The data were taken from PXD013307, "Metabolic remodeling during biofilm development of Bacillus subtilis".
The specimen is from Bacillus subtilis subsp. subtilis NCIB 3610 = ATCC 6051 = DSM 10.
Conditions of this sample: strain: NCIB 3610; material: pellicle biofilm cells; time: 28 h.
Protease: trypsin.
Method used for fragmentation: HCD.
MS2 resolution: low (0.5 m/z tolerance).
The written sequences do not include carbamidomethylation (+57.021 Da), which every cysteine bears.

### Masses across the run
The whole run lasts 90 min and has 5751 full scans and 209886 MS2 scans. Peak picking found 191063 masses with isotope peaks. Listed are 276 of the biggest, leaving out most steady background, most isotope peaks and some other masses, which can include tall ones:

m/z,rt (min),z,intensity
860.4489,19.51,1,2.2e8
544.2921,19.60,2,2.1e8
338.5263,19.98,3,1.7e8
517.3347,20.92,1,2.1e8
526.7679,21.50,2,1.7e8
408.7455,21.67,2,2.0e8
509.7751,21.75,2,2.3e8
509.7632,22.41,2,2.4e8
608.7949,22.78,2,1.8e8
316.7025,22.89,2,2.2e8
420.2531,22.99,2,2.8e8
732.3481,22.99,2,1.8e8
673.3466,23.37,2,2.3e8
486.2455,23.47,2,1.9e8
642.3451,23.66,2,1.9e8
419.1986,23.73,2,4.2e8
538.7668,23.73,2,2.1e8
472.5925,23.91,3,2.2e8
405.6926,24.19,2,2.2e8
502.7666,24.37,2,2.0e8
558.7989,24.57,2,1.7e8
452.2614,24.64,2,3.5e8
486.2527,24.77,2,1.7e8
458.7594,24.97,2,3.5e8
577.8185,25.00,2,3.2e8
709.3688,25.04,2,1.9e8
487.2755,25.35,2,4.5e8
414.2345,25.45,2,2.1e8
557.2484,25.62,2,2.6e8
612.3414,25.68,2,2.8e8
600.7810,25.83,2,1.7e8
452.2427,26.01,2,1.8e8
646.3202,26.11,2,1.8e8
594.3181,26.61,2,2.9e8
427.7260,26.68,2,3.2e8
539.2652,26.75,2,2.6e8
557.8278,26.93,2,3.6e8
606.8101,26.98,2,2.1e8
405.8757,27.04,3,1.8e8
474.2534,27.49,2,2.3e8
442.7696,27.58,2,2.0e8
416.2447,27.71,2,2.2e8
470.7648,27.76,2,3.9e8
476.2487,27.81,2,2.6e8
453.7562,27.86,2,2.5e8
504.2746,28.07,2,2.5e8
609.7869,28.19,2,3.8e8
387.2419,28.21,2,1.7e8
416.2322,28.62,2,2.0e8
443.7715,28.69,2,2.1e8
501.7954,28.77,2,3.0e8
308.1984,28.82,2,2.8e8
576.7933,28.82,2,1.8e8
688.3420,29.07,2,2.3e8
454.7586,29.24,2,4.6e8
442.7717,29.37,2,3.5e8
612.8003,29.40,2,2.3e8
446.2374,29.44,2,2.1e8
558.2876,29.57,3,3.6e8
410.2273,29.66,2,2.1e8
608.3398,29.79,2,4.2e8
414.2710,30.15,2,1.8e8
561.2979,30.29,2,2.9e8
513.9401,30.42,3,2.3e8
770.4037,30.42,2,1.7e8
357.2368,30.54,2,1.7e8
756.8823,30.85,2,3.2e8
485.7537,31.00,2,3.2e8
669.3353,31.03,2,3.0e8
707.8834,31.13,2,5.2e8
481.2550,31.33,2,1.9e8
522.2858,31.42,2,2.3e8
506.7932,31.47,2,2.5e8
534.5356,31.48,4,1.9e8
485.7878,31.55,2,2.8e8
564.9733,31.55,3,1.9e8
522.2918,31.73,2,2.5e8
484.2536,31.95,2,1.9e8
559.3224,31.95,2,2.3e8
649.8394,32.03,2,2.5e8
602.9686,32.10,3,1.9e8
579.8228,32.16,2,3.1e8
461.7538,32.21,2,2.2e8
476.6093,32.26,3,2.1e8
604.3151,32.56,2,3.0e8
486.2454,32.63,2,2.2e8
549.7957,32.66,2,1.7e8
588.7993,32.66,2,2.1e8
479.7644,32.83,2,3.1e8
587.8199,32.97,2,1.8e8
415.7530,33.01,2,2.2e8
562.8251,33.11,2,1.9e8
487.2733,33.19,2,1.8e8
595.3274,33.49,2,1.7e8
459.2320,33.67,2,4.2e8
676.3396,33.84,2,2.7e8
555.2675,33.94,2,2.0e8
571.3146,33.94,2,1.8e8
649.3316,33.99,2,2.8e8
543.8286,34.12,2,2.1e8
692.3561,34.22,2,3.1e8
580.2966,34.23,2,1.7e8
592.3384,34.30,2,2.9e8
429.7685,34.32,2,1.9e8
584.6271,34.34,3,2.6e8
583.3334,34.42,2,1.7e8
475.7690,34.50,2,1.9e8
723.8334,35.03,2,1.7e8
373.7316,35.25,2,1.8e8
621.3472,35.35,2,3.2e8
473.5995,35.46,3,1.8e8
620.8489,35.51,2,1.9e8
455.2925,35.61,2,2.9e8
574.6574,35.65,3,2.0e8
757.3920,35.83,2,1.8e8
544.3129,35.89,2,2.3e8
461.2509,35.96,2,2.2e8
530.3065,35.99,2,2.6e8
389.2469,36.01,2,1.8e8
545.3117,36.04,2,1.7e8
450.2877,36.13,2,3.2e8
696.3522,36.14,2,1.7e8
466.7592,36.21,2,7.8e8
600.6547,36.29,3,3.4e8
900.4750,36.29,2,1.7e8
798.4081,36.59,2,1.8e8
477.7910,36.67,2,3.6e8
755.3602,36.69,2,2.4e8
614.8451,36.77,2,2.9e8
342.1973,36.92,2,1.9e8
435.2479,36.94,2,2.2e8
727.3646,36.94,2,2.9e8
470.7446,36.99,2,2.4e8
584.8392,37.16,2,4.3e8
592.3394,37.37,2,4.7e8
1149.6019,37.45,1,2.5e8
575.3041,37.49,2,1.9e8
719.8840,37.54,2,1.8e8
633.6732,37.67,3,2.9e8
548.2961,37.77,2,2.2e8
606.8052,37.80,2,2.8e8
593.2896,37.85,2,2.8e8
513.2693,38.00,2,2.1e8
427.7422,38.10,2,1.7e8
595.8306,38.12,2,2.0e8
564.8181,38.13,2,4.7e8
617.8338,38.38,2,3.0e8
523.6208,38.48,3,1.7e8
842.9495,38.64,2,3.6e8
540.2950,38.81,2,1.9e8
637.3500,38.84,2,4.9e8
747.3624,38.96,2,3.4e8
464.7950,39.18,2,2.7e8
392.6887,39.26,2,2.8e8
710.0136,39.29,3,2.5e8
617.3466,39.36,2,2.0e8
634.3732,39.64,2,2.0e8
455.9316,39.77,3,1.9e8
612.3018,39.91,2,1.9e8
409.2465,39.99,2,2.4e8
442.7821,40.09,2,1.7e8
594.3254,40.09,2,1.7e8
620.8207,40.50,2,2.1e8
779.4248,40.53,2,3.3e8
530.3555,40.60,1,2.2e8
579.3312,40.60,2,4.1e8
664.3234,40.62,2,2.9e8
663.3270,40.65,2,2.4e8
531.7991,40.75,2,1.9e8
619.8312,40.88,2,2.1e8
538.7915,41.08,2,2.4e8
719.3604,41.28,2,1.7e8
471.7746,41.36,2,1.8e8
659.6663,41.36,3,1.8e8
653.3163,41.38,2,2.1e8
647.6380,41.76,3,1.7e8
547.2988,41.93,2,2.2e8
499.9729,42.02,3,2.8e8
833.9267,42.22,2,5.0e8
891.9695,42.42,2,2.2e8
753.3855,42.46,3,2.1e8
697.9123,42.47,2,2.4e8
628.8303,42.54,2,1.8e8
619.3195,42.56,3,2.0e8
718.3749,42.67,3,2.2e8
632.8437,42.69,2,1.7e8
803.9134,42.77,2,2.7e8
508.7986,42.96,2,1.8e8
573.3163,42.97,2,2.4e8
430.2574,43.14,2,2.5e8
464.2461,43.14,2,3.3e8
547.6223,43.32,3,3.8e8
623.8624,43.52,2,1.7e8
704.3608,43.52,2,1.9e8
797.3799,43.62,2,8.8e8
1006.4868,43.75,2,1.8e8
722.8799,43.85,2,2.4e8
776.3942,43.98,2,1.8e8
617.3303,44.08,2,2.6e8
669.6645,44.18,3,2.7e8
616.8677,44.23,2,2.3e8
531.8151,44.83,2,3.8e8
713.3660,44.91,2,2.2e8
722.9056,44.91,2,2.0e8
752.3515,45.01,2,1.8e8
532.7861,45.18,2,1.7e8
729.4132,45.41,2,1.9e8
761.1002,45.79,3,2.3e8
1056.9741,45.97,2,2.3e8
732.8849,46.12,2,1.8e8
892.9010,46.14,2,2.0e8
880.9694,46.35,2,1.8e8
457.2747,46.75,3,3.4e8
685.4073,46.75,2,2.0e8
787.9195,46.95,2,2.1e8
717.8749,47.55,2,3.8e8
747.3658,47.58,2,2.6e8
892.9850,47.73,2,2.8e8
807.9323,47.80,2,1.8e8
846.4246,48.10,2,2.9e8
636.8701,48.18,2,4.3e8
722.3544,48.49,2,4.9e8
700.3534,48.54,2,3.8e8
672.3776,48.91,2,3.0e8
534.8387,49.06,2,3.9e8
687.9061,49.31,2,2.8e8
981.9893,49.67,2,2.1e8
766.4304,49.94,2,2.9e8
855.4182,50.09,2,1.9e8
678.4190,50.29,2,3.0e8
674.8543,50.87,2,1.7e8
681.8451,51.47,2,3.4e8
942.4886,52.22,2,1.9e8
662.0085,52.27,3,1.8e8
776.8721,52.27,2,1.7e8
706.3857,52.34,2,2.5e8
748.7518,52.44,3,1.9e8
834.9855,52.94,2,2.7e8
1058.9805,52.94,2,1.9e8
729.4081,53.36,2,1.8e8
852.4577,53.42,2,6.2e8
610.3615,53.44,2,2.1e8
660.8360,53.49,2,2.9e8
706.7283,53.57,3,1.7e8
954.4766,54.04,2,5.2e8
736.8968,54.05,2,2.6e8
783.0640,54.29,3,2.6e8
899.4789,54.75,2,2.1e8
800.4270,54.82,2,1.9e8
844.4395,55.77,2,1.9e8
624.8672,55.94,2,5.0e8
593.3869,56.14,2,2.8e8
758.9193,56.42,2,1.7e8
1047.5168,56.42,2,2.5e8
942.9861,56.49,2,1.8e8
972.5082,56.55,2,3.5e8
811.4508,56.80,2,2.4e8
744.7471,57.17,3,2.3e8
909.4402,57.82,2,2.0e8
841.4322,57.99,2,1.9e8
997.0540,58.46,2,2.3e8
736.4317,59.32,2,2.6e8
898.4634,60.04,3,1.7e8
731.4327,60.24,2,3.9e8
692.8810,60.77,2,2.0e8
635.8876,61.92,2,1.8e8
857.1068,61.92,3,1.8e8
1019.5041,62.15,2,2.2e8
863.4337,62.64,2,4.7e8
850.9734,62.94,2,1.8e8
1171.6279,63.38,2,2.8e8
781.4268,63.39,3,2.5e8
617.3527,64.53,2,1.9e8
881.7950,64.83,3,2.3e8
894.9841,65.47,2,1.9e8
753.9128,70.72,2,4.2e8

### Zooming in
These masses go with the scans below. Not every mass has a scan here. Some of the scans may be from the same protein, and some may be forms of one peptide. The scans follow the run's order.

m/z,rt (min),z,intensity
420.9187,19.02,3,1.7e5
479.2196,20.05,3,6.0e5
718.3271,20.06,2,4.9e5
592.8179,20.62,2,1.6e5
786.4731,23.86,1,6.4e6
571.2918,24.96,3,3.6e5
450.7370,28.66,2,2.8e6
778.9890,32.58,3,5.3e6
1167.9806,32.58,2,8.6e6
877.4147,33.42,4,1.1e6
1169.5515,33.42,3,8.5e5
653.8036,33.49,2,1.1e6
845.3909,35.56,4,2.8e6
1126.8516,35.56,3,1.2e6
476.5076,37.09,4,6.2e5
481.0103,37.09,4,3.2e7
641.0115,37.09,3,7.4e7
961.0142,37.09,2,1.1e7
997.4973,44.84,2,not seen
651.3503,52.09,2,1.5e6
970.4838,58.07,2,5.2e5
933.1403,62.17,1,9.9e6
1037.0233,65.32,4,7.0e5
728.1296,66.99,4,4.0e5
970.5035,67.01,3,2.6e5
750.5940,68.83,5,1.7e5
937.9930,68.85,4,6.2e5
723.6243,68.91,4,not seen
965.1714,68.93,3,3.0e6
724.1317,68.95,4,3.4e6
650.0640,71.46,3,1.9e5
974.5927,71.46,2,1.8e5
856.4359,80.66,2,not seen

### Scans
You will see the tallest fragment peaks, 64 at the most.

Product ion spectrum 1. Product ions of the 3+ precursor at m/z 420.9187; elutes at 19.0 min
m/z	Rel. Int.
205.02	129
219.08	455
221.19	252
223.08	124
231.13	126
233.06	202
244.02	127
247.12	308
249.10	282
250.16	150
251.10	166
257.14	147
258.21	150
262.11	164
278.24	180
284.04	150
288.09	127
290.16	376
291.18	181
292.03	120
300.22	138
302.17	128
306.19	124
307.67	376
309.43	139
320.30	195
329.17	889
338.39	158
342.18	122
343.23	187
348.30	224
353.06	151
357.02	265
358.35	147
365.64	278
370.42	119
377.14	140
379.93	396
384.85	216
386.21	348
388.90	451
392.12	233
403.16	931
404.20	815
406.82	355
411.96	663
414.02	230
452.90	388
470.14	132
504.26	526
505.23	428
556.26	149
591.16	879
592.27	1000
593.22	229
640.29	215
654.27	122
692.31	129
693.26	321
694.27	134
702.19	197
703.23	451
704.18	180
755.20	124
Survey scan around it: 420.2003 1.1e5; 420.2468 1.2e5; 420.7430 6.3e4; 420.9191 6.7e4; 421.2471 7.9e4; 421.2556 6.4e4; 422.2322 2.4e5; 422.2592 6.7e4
Candidates: unassigned

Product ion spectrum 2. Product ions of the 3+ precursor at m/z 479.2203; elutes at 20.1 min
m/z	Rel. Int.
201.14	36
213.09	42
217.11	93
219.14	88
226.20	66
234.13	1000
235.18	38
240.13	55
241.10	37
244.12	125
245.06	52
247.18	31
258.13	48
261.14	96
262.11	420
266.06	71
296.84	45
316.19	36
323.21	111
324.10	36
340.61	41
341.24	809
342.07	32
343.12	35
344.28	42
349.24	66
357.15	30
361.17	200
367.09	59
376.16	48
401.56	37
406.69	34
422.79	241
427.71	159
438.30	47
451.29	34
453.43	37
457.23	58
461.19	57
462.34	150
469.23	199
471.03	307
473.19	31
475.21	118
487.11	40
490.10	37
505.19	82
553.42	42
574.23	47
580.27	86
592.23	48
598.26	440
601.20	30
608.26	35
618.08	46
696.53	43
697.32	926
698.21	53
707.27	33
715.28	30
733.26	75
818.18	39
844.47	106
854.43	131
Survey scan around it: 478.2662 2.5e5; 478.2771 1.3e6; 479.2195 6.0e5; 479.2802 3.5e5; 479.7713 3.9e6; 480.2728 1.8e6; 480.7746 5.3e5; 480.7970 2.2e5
Candidates:
1. AGHPDPQDIEDNK | high
Peak labels: 244.12 is y2-NH3; 261.14 is y2; 505.19 is y4; 733.26 is y6; 266.06 is b3; 367.09 is y6^2; 376.16 is y3; 818.18 is b8

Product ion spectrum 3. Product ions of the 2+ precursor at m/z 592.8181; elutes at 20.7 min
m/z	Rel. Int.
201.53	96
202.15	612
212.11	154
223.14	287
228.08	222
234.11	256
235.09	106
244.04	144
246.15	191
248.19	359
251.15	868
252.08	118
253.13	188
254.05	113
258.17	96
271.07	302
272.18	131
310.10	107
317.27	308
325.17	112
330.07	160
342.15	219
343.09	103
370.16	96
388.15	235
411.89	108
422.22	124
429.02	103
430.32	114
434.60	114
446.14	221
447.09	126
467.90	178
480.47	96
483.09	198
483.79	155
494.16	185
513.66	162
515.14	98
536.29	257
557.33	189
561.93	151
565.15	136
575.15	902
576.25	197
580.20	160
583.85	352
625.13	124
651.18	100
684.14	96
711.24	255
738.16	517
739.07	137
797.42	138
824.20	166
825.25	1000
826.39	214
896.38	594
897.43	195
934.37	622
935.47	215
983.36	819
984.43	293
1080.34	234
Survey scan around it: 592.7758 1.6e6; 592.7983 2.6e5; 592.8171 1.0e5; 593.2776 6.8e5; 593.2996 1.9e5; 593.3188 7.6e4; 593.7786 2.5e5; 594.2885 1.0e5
Candidates:
1. ASASHDAAIITK | fairly high
Peak labels: 202.15 is a3; 248.19 is y2; 583.85 is prec-H2O^2; 317.27 is b4; 711.24 is b8; 557.33 is y11^2; 212.11 is b3-H2O

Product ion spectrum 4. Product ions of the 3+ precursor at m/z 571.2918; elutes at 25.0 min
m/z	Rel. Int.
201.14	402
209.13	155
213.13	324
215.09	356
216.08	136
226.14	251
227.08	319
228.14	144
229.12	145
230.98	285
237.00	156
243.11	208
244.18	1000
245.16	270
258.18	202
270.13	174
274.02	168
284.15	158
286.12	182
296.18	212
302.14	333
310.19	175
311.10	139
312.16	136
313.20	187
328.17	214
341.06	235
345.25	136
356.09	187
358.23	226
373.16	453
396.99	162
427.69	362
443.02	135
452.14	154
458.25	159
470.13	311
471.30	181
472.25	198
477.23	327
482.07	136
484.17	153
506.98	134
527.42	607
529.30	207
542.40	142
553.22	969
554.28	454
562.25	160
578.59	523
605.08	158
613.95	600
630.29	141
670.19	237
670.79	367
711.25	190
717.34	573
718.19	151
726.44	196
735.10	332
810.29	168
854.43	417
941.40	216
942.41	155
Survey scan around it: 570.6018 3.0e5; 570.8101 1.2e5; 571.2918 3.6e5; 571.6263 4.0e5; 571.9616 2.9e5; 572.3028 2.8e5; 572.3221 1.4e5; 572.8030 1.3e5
Candidates:
1. DQELASDVHSEVVKR | high
Peak labels: 244.18 is b2; 613.95 is y11^2; 717.34 is y6; 578.59 is y10^2; 373.16 is b3; 854.43 is y7; 670.79 is y12^2; 427.69 is y7^2; 735.10 is y13^2; 477.23 is y8^2; 226.14 is b2-H2O; 356.09 is b3-NH3; 718.19 is y6 isotope; 630.29 is y5

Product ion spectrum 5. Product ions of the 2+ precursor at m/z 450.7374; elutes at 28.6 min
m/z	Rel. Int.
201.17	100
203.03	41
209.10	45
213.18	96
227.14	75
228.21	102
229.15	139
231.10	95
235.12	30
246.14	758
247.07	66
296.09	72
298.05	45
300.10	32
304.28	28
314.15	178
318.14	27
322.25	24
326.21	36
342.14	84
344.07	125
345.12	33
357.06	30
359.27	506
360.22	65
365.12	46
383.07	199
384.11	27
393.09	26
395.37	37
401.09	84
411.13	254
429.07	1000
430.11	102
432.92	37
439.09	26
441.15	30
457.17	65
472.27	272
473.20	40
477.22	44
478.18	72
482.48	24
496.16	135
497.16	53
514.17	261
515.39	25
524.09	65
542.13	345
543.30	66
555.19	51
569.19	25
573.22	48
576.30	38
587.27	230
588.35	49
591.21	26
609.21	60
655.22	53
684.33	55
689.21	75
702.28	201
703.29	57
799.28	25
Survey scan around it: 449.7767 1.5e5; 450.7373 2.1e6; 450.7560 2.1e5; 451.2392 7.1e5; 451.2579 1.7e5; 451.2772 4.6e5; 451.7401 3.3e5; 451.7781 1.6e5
Candidates:
1. E(-h2o)SDDLLVK | low
2. ES(-h2o)DDLLVK | very low
3. ESD(-h2o)DLLVK | very low
The doubt is over which residue is modified.
Peak labels (first sequence): 429.07 is b4; 246.14 is y2; 359.27 is y3; 542.13 is b5; 472.27 is y4; 514.17 is a5; 411.13 is b4-H2O; 587.27 is y5; 702.28 is y6; 314.15 is b3; 229.15 is y2-NH3; 430.11 is b4 isotope; 401.09 is a4; 342.14 is y3-NH3; 296.09 is b3-H2O; 543.30 is b5 isotope; 524.09 is b5-H2O; 360.22 is y3 isotope; 703.29 is y6 isotope; 684.33 is y6-H2O; 655.22 is b6; 588.35 is y5 isotope; 473.20 is y4 isotope

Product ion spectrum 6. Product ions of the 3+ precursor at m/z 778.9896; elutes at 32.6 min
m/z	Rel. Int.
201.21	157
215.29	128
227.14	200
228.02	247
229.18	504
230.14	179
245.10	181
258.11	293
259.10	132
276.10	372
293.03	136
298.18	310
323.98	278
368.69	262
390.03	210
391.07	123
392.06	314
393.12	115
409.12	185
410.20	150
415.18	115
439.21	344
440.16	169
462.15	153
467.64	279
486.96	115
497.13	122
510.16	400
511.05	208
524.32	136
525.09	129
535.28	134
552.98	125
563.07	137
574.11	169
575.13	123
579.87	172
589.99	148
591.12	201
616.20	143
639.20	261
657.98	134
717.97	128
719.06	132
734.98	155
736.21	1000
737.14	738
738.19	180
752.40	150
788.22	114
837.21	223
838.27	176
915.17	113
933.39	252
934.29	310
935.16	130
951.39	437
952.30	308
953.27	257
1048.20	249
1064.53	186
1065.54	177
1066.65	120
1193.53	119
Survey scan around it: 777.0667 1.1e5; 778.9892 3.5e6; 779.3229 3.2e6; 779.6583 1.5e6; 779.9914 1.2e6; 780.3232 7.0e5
Candidates:
1. LDYCSNCNDELNTPEAYEK | high
Peak labels: 736.21 is y6; 229.18 is b2; 951.39 is y8; 510.16 is y4; 276.10 is y2; 439.21 is y3; 392.06 is b3; 952.30 is y8 isotope; 258.11 is y2-H2O; 368.69 is y6^2; 639.20 is y5 or b5; 933.39 is y8-H2O; 837.21 is y7; 1064.53 is y9; 1193.53 is y10; 393.12 is b3 isotope

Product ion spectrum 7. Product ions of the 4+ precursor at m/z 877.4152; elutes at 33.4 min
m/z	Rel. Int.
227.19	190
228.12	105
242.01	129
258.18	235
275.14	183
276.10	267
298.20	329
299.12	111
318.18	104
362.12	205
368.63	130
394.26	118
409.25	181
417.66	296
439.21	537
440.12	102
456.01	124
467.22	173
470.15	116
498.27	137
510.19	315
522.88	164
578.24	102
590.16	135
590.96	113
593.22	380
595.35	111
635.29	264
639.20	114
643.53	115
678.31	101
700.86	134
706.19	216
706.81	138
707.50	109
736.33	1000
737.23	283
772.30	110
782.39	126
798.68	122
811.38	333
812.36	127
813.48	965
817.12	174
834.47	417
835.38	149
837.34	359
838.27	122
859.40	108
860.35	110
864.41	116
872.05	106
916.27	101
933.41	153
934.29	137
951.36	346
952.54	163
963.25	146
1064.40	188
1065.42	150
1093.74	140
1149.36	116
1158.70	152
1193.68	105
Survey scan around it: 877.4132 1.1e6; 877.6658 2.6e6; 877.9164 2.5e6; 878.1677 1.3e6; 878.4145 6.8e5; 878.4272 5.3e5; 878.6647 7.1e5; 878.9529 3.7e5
Compared with scan 6, this peptide measures about 1171.68 Da heavier. Recurring here: that scan's y2, y3, y4, y6, y6^2, y7, y8 and y9.
Candidates:
1. KLGGAAHAQPIKLDYCSNCNDELNTPEAYEK | high
Peak labels: 736.33 is y6; 439.21 is y3; 834.47 is b9; 837.34 is y7; 951.36 is y8; 510.19 is y4; 417.66 is b9^2; 737.23 is y6 isotope; 276.10 is y2; 635.29 is b7; 1064.40 is y9; 522.88 is b11^2; 952.54 is y8 isotope; 933.41 is y8-H2O; 1065.42 is y9 isotope; 835.38 is b9 isotope; 963.25 is b18^2 or y16-H2O^2; 498.27 is b6; 700.86 is b14^2; 368.63 is y6^2; 782.39 is b15^2; 838.27 is y7 isotope; 643.53 is b13^2; 639.20 is y5; 318.18 is b7^2; 440.12 is y3 isotope; 678.31 is a8

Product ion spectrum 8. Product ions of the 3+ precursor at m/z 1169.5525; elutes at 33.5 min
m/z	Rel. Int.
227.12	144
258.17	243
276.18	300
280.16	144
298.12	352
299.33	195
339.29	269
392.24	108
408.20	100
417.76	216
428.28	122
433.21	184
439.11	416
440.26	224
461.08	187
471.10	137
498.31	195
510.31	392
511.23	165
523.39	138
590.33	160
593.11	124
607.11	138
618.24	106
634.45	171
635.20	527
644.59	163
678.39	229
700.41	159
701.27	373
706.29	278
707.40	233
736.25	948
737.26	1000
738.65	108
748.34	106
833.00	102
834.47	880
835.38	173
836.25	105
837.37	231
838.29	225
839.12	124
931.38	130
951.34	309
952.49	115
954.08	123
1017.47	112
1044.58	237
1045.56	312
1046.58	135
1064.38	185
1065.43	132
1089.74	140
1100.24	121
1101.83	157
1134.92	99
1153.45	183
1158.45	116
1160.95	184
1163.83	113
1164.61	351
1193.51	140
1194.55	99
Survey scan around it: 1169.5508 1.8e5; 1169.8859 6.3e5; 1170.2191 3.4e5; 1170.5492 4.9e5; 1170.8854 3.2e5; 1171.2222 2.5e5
The same neutral mass as scan 7, in a different charge state and at about the same time. Recurring here: scan 7's b14^2, y2, y3, y4, y6, y7, y8 and y9.
Candidates:
1. KLGGAAHAQPIKLDYCSNCNDELNTPEAYEK | high
Peak labels: 736.25 is y6; 834.47 is b9; 635.20 is b7; 439.11 is y3; 510.31 is y4; 701.27 is b14^2; 951.34 is y8; 276.18 is y2; 706.29 is b8; 258.17 is y2-H2O; 1044.58 is b11; 837.37 is y7; 678.39 is a8; 417.76 is b9^2; 498.31 is b6; 1064.38 is y9; 835.38 is b9 isotope; 511.23 is y4 isotope; 1193.51 is y10; 1065.43 is y9 isotope; 931.38 is b10; 954.08 is b18-H2O^2; 1100.24 is b20^2; 952.49 is y8 isotope; 1163.83 is prec-H2O^3; 618.24 is b7-NH3; 1194.55 is y10 isotope

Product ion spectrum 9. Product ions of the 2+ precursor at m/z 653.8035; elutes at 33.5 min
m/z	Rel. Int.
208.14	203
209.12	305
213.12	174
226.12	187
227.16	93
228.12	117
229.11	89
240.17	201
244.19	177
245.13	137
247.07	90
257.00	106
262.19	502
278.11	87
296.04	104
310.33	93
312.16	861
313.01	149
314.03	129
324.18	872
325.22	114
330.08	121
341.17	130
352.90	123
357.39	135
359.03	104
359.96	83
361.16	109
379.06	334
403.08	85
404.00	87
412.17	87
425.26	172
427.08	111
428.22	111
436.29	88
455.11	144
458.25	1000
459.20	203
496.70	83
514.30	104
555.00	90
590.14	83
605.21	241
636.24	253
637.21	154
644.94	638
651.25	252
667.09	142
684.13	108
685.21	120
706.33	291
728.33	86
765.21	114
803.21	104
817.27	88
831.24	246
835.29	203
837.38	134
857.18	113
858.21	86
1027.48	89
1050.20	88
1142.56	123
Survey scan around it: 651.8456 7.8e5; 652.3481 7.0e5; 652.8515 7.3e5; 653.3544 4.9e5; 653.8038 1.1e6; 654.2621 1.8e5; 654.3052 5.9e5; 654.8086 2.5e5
Candidates:
1. QPDMETFPVDK | high
Peak labels: 458.25 is y4; 324.18 is b3-NH3; 644.94 is prec-H2O^2; 262.19 is y2; 209.12 is b2-NH3; 706.33 is y6; 831.24 is b7-H2O; 605.21 is y5; 459.20 is y4 isotope; 835.29 is y7; 208.14 is b2-H2O; 226.12 is b2; 455.11 is b4-NH3; 341.17 is b3; 685.21 is b6-NH3; 361.16 is y3; 1027.48 is b9-H2O

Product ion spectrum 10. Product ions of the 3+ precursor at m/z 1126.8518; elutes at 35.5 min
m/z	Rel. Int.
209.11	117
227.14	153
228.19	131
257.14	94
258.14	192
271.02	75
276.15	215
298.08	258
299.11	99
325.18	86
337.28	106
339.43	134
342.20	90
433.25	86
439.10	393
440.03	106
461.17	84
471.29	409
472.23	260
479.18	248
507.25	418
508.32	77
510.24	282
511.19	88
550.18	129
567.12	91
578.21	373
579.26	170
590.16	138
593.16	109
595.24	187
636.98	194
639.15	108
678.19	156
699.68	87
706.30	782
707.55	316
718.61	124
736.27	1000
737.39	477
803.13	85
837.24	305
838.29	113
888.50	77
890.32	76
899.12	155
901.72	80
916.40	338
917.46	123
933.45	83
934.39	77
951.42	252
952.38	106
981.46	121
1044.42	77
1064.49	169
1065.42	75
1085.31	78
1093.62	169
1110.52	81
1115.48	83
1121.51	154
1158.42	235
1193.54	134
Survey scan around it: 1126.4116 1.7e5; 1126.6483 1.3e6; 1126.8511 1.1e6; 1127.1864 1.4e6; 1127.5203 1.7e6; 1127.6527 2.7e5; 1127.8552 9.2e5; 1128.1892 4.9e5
Against scan 7, this peptide measures about 128.10 Da lighter. The peaks in common include scan 7's y2, y3, y4, y5, y6, y7, y8 and y9. Moved by the same mass, divided by the ion's charge: that scan's b7 to 507.25 (b6 here), b9 to 706.30 (b8 here), b14^2 to 636.98 (b13^2 here), b15^2 to 718.61 (b14^2 here).
Candidates:
1. LGGAAHAQPIKLDYCSNCNDELNTPEAYEK | high
Peak labels: 736.27 is y6; 706.30 is b8; 737.39 is y6 isotope; 507.25 is b6; 439.10 is y3; 578.21 is b7; 916.40 is b10; 837.24 is y7; 510.24 is y4; 951.42 is y8; 479.18 is a6; 1158.42 is b21^2; 276.15 is y2; 636.98 is b13^2; 1064.49 is y9; 1093.62 is b20^2; 899.12 is b17^2; 1193.54 is y10; 718.61 is b14^2; 917.46 is b10 isotope; 838.29 is y7 isotope; 639.15 is y5; 952.38 is y8 isotope; 440.03 is y3 isotope; 342.20 is a5; 511.19 is y4 isotope; 888.50 is a10; 508.32 is b6 isotope; 1044.42 is b11; 1065.42 is y9 isotope; 271.02 is a4

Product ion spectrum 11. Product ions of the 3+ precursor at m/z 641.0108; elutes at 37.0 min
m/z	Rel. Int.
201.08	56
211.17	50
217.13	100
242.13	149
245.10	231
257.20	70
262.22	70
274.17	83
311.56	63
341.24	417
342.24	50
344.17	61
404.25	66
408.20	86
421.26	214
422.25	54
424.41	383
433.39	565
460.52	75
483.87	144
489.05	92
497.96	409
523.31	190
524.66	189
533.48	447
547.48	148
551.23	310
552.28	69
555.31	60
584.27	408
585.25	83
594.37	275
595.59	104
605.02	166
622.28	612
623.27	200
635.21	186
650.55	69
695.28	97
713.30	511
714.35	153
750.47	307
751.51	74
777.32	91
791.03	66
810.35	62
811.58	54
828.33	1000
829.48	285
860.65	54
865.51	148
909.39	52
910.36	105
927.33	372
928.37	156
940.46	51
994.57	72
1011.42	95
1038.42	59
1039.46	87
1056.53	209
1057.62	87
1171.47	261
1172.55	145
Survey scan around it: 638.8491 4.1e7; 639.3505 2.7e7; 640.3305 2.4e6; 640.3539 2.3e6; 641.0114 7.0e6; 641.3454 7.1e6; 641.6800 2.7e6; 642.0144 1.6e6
Candidates:
1. ALRPIAKDEVDEYFVR | high
Peak labels: 828.33 is y6; 622.28 is b6; 433.39 is b8^2; 713.30 is y5; 341.24 is b3; 497.96 is b9^2; 584.27 is y4; 424.41 is b8-H2O^2; 927.33 is y7; 551.23 is b5; 750.47 is b7; 829.48 is y6 isotope; 594.37 is a6; 1171.47 is y9; 421.26 is y3; 1056.53 is y8; 623.27 is b6 isotope; 523.31 is a5; 635.21 is prec-H2O^3; 605.02 is b11^2; 928.37 is y7 isotope; 714.35 is y5 isotope; 865.51 is b8; 547.48 is b10^2; 1172.55 is y9 isotope; 910.36 is y7-NH3; 695.28 is y5-H2O; 1039.46 is y8-NH3; 1057.62 is y8 isotope; 585.25 is y4 isotope; 274.17 is y2; 751.51 is b7 isotope; 994.57 is b9; 257.20 is y2-NH3; 650.55 is y10^2; 552.28 is b5 isotope; 791.03 is y13^2; 404.25 is y3-NH3; 311.56 is b6^2; 810.35 is y6-H2O; 1038.42 is y8-H2O; 422.25 is y3 isotope; 909.39 is y7-H2O; 211.17 is y3^2

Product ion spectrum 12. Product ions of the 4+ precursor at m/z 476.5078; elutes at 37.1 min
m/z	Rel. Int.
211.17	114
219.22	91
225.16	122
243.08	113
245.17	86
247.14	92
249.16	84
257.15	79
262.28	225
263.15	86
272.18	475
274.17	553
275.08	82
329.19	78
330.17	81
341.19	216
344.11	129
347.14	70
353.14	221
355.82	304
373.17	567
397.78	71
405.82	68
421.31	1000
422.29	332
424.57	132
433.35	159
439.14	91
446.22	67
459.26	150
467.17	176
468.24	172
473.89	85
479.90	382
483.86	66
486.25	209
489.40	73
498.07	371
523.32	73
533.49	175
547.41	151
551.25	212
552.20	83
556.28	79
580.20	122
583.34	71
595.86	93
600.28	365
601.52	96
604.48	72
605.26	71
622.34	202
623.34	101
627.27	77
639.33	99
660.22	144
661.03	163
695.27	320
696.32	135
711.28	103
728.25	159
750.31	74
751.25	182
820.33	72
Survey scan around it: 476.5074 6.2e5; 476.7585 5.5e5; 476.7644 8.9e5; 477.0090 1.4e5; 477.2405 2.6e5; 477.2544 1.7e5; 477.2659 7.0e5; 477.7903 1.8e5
Against scan 11, the neutral mass is about 18.01 Da lighter. Recurring here: that scan's b3, b5, b6, b8^2, b9^2, b10^2, y2 and y3. Shifted by that mass, divided by the ion's charge: scan 11's b11^2 to 595.86.
Candidates:
1. ALRPIAKDEVD(-h2o)EYFVR | medium
2. ALRPIAKDEVDE(-h2o)YFVR | very low
The doubt is over which residue is modified.
Peak labels (first sequence): 421.31 is y3; 274.17 is y2; 498.07 is b9^2; 422.29 is y3 isotope; 695.27 is y5-H2O; 341.19 is b3; 551.25 is b5; 622.34 is b6; 433.35 is b8^2; 547.41 is b10^2; 623.34 is b6 isotope; 595.86 is b11^2; 552.20 is b5 isotope; 257.15 is y2-NH3; 523.32 is a5; 405.82 is y6^2

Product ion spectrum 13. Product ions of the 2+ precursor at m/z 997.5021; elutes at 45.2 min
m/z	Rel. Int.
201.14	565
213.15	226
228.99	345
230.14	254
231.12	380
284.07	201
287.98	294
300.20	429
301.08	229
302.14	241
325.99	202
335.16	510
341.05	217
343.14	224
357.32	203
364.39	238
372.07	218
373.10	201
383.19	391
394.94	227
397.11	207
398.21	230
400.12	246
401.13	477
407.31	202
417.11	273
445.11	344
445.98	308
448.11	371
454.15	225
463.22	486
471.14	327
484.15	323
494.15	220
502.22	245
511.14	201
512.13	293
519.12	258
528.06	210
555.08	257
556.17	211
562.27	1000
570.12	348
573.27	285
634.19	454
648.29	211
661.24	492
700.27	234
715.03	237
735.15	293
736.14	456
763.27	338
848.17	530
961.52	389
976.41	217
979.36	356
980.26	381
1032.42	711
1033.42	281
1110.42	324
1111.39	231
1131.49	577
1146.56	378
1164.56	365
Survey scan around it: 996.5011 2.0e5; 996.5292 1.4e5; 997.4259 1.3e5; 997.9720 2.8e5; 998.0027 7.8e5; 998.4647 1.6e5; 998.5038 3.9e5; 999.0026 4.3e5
Candidates:
1. LDNGQTAYVANWVVQTSK | high
Peak labels: 562.27 is y5; 1032.42 is y9; 1131.49 is y10; 201.14 is a2; 335.16 is y3; 661.24 is y6; 463.22 is y4; 961.52 is y8; 228.99 is b2; 1033.42 is b10; 400.12 is b4; 700.27 is b7; 343.14 is b3; 372.07 is a4; 528.06 is b5; 325.99 is b3-NH3; 511.14 is b5-NH3

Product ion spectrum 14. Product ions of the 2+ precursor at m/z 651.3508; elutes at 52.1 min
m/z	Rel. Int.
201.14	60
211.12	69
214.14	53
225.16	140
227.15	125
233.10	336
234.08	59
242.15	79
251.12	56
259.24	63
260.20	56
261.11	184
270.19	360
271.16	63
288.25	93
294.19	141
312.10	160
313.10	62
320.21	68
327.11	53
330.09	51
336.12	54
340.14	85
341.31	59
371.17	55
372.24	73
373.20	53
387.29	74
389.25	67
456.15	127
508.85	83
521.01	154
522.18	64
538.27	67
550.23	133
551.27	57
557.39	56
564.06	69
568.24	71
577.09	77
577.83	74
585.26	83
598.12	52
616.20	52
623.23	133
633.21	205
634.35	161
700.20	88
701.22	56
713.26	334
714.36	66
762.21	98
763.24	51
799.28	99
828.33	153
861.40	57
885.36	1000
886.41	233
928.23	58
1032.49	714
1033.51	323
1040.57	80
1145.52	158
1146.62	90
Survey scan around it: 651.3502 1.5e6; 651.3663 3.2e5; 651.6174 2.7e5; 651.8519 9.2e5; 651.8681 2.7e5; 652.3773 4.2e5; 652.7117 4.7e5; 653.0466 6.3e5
Candidates:
1. GVLFGDYYVLR | high
Peak labels: 885.36 is y7; 1032.49 is y8; 270.19 is b3; 713.26 is y5; 1033.51 is y8 isotope; 886.41 is y7 isotope; 1145.52 is y9; 828.33 is y6; 550.23 is y4; 623.23 is y10^2; 456.15 is b5-H2O; 288.25 is y2; 1146.62 is y9 isotope; 242.15 is a3; 387.29 is y3; 389.25 is a4; 714.36 is y5 isotope; 551.27 is y4 isotope

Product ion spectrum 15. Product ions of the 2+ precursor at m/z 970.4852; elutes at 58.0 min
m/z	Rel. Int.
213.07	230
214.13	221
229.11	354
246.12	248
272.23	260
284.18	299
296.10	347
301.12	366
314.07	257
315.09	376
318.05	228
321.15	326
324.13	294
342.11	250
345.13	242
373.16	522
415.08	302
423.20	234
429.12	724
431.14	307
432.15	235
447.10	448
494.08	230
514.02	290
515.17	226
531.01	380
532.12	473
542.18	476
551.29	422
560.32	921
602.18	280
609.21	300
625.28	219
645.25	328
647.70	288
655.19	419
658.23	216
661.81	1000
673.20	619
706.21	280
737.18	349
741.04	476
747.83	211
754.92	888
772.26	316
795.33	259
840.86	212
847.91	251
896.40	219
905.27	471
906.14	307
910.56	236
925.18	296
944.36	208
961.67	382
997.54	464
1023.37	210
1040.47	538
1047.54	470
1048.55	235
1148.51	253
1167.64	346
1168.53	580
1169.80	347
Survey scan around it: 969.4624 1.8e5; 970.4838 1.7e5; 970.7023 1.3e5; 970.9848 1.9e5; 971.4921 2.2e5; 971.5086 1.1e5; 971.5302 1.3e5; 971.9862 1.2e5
Candidates:
1. ESDDLLVKDGLHWWNI | high
Peak labels: 661.81 is b12^2; 560.32 is b5; 429.12 is b4-H2O; 673.20 is b6; 1168.53 is y9; 1040.47 is y8; 542.18 is b5-H2O; 447.10 is b4; 655.19 is b6-H2O; 961.67 is prec-H2O^2; 645.25 is a6; 772.26 is b7; 314.07 is b3-H2O; 847.91 is b14^2; 246.12 is y2; 432.15 is y3; 747.83 is y12^2

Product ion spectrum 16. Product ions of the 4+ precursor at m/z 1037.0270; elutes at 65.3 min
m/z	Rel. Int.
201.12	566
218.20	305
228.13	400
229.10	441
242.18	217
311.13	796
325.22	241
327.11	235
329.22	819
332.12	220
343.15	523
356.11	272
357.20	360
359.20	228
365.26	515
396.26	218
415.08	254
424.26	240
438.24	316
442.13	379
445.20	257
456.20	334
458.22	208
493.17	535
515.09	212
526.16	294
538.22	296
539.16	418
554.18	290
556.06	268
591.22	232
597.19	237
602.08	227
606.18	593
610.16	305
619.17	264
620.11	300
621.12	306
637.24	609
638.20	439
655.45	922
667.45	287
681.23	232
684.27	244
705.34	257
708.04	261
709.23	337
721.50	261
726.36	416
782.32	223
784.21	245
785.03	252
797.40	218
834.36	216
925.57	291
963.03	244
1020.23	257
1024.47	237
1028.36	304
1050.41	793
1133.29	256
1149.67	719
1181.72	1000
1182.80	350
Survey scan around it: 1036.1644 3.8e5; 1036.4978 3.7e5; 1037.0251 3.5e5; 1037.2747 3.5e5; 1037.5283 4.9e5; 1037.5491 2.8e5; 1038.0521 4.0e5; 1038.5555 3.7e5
Candidates:
1. DIPMNLYYGNENNMNPNLLVIHIQPDEGITLYLNAK as its M+1 isotope | low
2. DIPMNLYYGNENNMNPN(deam)LLVIHIQPDEGITLYLNAK | very low
3. DIPMNLYYGNENNMNPNLLVIHIQ(deam)PDEGITLYLNAK | very low
Either deamidation, or the instrument picked a heavier isotope.
Peak labels (first sequence): 201.12 is a2; 229.10 is b2; 218.20 is y2; 554.18 is b5-NH3; 667.45 is y12^2 or b6-NH3; 619.17 is y11^2; 721.50 is y6; 445.20 is y4; 684.27 is b6; 332.12 is y3

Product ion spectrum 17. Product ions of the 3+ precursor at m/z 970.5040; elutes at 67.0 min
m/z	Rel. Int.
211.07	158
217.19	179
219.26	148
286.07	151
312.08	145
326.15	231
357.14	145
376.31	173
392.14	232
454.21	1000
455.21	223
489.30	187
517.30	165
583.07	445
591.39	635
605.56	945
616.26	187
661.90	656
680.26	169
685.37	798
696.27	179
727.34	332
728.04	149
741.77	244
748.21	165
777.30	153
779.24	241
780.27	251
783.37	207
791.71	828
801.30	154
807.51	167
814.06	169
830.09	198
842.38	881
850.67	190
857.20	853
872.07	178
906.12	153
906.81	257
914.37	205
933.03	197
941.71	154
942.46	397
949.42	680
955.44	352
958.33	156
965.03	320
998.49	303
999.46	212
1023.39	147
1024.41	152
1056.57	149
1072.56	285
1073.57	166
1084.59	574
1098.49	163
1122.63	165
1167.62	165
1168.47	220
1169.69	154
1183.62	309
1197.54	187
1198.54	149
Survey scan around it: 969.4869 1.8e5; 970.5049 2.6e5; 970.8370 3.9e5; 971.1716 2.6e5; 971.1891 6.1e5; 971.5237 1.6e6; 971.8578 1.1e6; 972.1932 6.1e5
Candidates:
1. SGALRDMVQNHIMQMVALLAM(ox)EPPIK | high
Peak labels: 454.21 is y4; 605.56 is b11^2; 857.20 is b15^2; 791.71 is b14^2; 661.90 is b12^2; 583.07 is y5; 727.34 is b13^2 or y19^3; 998.49 is b18^2; 1072.56 is b10; 906.81 is b16^2; 455.21 is y4 isotope; 783.37 is y7-H2O; 914.37 is y8; 933.03 is b17-H2O^2; 1197.54 is y11; 1073.57 is b10 isotope; 1098.49 is y10; 958.33 is b9; 941.71 is y25^3 or b17^2; 801.30 is y7; 1198.54 is y11 isotope; 357.14 is y3

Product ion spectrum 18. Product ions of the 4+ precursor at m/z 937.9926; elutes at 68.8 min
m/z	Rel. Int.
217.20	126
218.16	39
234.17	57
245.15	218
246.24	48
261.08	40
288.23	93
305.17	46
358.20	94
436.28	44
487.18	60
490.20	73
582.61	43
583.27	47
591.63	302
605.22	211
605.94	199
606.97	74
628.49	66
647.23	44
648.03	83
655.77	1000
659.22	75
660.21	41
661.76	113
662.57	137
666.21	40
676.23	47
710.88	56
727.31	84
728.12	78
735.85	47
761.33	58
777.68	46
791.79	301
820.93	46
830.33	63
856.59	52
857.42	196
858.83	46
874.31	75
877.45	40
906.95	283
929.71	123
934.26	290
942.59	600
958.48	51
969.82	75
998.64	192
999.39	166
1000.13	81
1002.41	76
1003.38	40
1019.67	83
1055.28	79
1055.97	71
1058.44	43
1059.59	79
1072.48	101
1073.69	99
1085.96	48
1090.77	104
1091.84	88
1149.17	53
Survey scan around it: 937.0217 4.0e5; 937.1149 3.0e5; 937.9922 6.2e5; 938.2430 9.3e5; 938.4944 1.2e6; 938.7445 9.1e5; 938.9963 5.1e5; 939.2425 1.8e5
Relative to scan 17, this peptide measures about 839.45 Da heavier. Recurring here: that scan's b9, b10, b11^2, b12^2, b14^2 and b18^2.
Candidates:
1. SGALRDMVQNHIMQMVALLAMEPPIKLNTEEIR | high
Peak labels: 655.77 is y11^2; 791.79 is b14^2; 934.26 is y16^2; 605.22 is b11^2; 998.64 is b18^2; 661.76 is b12^2; 1090.77 is b20^2; 1072.48 is b10; 288.23 is y2; 727.31 is b13^2; 969.82 is y17^2; 830.33 is b8; 761.33 is y6; 958.48 is b9; 583.27 is b6-NH3; 647.23 is y5

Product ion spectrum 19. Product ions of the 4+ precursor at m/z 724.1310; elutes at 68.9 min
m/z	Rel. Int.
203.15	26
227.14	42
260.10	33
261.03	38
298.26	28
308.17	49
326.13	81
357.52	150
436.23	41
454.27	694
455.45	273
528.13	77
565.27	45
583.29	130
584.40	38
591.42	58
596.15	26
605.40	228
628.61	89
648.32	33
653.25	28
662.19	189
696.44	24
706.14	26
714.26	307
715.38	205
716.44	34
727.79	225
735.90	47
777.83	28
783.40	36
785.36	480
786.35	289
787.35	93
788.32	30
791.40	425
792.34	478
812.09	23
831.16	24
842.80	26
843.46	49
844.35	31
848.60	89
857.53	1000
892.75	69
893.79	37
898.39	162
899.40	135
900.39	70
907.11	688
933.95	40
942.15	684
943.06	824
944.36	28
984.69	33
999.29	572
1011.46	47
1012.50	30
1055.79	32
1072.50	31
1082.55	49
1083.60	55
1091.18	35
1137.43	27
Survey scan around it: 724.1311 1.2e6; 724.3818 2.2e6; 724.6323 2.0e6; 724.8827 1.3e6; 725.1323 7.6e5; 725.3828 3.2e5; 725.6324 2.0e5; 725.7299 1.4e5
Relative to scan 17, the neutral mass is about 16.00 Da lighter. The peaks in common include that scan's b10, b11^2, b12^2, b14^2, y4 and y5. Moved by the same mass: scan 17's y7 to 785.36, y8 to 898.39, y10 to 1082.55.
Candidates:
1. SGALRDMVQNHIMQMVALLAMEPPIK | high
Peak labels: 454.27 is y4; 942.15 is b17^2; 785.36 is y7; 791.40 is b14^2; 714.26 is y6; 455.45 is y4 isotope; 605.40 is b11^2; 727.79 is b13^2; 662.19 is b12^2; 898.39 is y8; 583.29 is y5; 628.61 is b17^3; 591.42 is y11^2; 1082.55 is y10; 1011.46 is y9; 565.27 is y5-H2O; 436.23 is y4-H2O; 584.40 is y5 isotope; 260.10 is y2; 1072.50 is b10; 1012.50 is y9 isotope

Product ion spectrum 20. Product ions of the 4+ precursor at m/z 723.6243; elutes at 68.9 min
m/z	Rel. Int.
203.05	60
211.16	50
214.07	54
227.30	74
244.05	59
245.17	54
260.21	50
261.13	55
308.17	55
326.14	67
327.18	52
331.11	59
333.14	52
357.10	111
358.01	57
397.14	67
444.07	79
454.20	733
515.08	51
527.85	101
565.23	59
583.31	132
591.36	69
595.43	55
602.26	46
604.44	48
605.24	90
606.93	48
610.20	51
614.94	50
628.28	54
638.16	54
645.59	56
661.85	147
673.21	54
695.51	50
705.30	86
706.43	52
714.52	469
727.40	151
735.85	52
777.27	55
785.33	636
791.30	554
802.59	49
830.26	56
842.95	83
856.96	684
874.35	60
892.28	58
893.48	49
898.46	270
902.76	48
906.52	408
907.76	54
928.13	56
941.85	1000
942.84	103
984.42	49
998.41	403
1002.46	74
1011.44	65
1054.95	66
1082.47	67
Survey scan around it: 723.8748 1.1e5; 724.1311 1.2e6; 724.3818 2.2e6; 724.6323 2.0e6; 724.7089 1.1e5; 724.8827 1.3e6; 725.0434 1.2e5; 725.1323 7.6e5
Against scan 17, this peptide measures about 18.02 Da lighter. The peaks in common include scan 17's b11^2, b12^2, b14^2, b15^2, b16^2, b18^2, y3 and y4. Moved by the same mass: scan 17's y5 to 565.23.
Candidates:
1. SGALRDMVQNHIMQMVALLAM(ox)E(-h2o)PPIK | medium
Peak labels: 941.85 is b17^2; 454.20 is y4; 856.96 is b15^2; 785.33 is y14^2; 791.30 is b14^2; 906.52 is b16^2; 998.41 is b18^2; 727.40 is b13^2; 661.85 is b12^2; 583.31 is b6-NH3; 357.10 is y3; 527.85 is b10-H2O^2 or b14^3; 605.24 is b11^2; 565.23 is y5; 260.21 is y2

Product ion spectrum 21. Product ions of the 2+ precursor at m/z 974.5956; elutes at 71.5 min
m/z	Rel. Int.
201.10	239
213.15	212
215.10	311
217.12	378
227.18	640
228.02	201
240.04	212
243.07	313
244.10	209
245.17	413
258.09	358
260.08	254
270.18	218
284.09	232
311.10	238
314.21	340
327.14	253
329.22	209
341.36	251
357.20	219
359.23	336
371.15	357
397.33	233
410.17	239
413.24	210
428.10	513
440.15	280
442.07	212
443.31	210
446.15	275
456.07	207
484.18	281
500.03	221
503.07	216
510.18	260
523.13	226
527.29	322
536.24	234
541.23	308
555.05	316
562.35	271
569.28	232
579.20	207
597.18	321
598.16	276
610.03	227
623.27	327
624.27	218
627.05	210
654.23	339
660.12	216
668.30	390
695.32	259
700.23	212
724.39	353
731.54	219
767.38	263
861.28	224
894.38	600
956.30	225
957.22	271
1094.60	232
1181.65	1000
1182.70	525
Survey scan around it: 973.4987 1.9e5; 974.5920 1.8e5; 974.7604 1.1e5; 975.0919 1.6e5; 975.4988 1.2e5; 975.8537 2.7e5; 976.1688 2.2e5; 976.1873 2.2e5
Candidates:
1. LLLSGLAVSTVGITSYLLK | high
Peak labels: 1181.65 is y11; 227.18 is b2; 894.38 is y8; 1182.70 is y11 isotope; 668.30 is b7; 724.39 is y6; 623.27 is y5; 597.18 is b6; 484.18 is b5; 767.38 is b8; 260.08 is y2; 536.24 is y4; 569.28 is a6; 1094.60 is y10; 579.20 is b6-H2O; 456.07 is a5

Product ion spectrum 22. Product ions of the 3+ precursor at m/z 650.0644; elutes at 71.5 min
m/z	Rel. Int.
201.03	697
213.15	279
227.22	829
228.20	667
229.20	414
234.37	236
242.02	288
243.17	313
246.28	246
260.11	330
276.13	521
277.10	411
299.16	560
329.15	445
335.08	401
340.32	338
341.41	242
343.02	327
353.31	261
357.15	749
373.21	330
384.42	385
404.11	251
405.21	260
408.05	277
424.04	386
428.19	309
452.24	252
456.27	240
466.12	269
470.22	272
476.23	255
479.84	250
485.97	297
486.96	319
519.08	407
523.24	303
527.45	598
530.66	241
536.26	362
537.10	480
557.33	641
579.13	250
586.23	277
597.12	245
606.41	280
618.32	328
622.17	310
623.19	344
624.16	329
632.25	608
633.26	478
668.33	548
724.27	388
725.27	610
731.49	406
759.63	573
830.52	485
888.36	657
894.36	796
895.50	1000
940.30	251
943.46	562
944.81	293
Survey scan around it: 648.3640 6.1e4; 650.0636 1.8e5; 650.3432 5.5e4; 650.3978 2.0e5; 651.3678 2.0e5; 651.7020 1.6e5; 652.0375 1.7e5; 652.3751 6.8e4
The same neutral mass as scan 21, in a different charge state and at about the same time. Recurring here: scan 21's b2, b7, y2, y4, y5, y6 and y8.
Candidates:
1. LLLSGLAVSTVGITSYLLK | high
Peak labels: 227.22 is b2; 894.36 is y8; 668.33 is b7; 724.27 is y6; 536.26 is y4; 623.19 is y5; 340.32 is b3; 373.21 is y3; 260.11 is y2; 428.19 is b9^2; 242.02 is y2-H2O; 466.12 is b5-H2O; 456.27 is a5

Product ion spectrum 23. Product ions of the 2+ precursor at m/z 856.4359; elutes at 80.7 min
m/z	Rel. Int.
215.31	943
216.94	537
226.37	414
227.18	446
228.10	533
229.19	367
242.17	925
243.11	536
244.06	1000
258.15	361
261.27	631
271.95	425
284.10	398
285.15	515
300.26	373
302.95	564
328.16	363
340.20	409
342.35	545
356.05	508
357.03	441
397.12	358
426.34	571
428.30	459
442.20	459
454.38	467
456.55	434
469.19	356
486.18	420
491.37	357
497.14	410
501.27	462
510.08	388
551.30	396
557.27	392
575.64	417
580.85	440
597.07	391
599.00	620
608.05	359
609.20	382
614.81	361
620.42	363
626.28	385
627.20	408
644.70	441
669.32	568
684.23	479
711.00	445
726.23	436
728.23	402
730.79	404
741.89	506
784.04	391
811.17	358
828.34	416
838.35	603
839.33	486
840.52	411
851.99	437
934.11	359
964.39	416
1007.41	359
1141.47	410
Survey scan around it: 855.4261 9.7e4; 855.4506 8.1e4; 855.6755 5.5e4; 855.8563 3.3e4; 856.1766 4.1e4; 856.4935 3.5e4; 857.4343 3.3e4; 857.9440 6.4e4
Candidates:
1. DQELASDVHSEVVKR | fairly high
Peak labels: 244.06 is b2; 285.15 is y2-H2O; 501.27 is y4; 486.18 is b4; 557.27 is b5

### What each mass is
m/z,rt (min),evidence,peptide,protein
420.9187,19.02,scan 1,unknown,-
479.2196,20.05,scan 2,AGHPDPQDIEDNK,ybyB
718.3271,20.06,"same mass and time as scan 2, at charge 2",AGHPDPQDIEDNK,ybyB
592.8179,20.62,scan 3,ASASHDAAIITK,yrvJ
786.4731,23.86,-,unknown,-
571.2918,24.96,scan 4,DQELASDVHSEVVKR,yrvJ
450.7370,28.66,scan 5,E(-h2o)SDDLLVK (site uncertain),zwf
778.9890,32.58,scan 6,LDYCSNCNDELNTPEAYEK,zwf
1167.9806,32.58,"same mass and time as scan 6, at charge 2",LDYCSNCNDELNTPEAYEK,zwf
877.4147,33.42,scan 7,KLGGAAHAQPIKLDYCSNCNDELNTPEAYEK,zwf
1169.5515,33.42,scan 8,KLGGAAHAQPIKLDYCSNCNDELNTPEAYEK,zwf
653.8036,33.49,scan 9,QPDMETFPVDK,ybyB
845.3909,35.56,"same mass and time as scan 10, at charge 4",LGGAAHAQPIKLDYCSNCNDELNTPEAYEK,zwf
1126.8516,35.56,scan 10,LGGAAHAQPIKLDYCSNCNDELNTPEAYEK,zwf
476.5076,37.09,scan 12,ALRPIAKDEVD(-h2o)EYFVR (site uncertain),zwf
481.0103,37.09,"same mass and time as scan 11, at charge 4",ALRPIAKDEVDEYFVR,zwf
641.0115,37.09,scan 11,ALRPIAKDEVDEYFVR,zwf
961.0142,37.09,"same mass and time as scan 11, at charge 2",ALRPIAKDEVDEYFVR,zwf
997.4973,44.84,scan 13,LDNGQTAYVANWVVQTSK,yrvJ
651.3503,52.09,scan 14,GVLFGDYYVLR,yrvJ
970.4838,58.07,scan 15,ESDDLLVKDGLHWWNI,zwf
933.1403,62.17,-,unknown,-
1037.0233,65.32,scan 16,DIPMNLYYGNENNMNPNLLVIHIQPDEGITLYLNAK as its M+1 isotope (uncertain),"zwf, if the peptide is right"
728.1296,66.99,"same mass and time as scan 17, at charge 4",SGALRDMVQNHIMQMVALLAM(ox)EPPIK,zwf
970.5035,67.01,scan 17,SGALRDMVQNHIMQMVALLAM(ox)EPPIK,zwf
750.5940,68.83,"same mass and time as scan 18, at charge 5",SGALRDMVQNHIMQMVALLAMEPPIKLNTEEIR,zwf
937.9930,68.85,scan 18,SGALRDMVQNHIMQMVALLAMEPPIKLNTEEIR,zwf
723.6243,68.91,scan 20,SGALRDMVQNHIMQMVALLAM(ox)E(-h2o)PPIK (uncertain),"zwf, if the peptide is right"
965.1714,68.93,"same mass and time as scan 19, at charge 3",SGALRDMVQNHIMQMVALLAMEPPIK,zwf
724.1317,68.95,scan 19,SGALRDMVQNHIMQMVALLAMEPPIK,zwf
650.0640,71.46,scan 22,LLLSGLAVSTVGITSYLLK,ybyB
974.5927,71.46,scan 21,LLLSGLAVSTVGITSYLLK,ybyB
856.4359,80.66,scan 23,DQELASDVHSEVVKR,yrvJ

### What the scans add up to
- Scans 2, 9, 21 and 22: 3 peptides of Uncharacterized protein YbyB (ybyB, O31441). These scans cover residues 5-23 and 45-68 of its 86 residues.
- Scans 3, 4, 13, 14 and 23: 4 peptides of Putative N-acetylmuramoyl-L-alanine amidase YrvJ (yrvJ, O32041). These scans cover residues 195-206, 304-321, 442-456 and 463-473 of its 518 residues.
- Scans 5, 6, 7, 8, 10, 11, 12, 15, 17, 18 and 19: 8 peptides of Glucose-6-phosphate 1-dehydrogenase (zwf, P54547). These scans cover residues 231-263, 272-287, 392-422 and 474-489 of its 489 residues. Scans 16 and 20 may belong here too.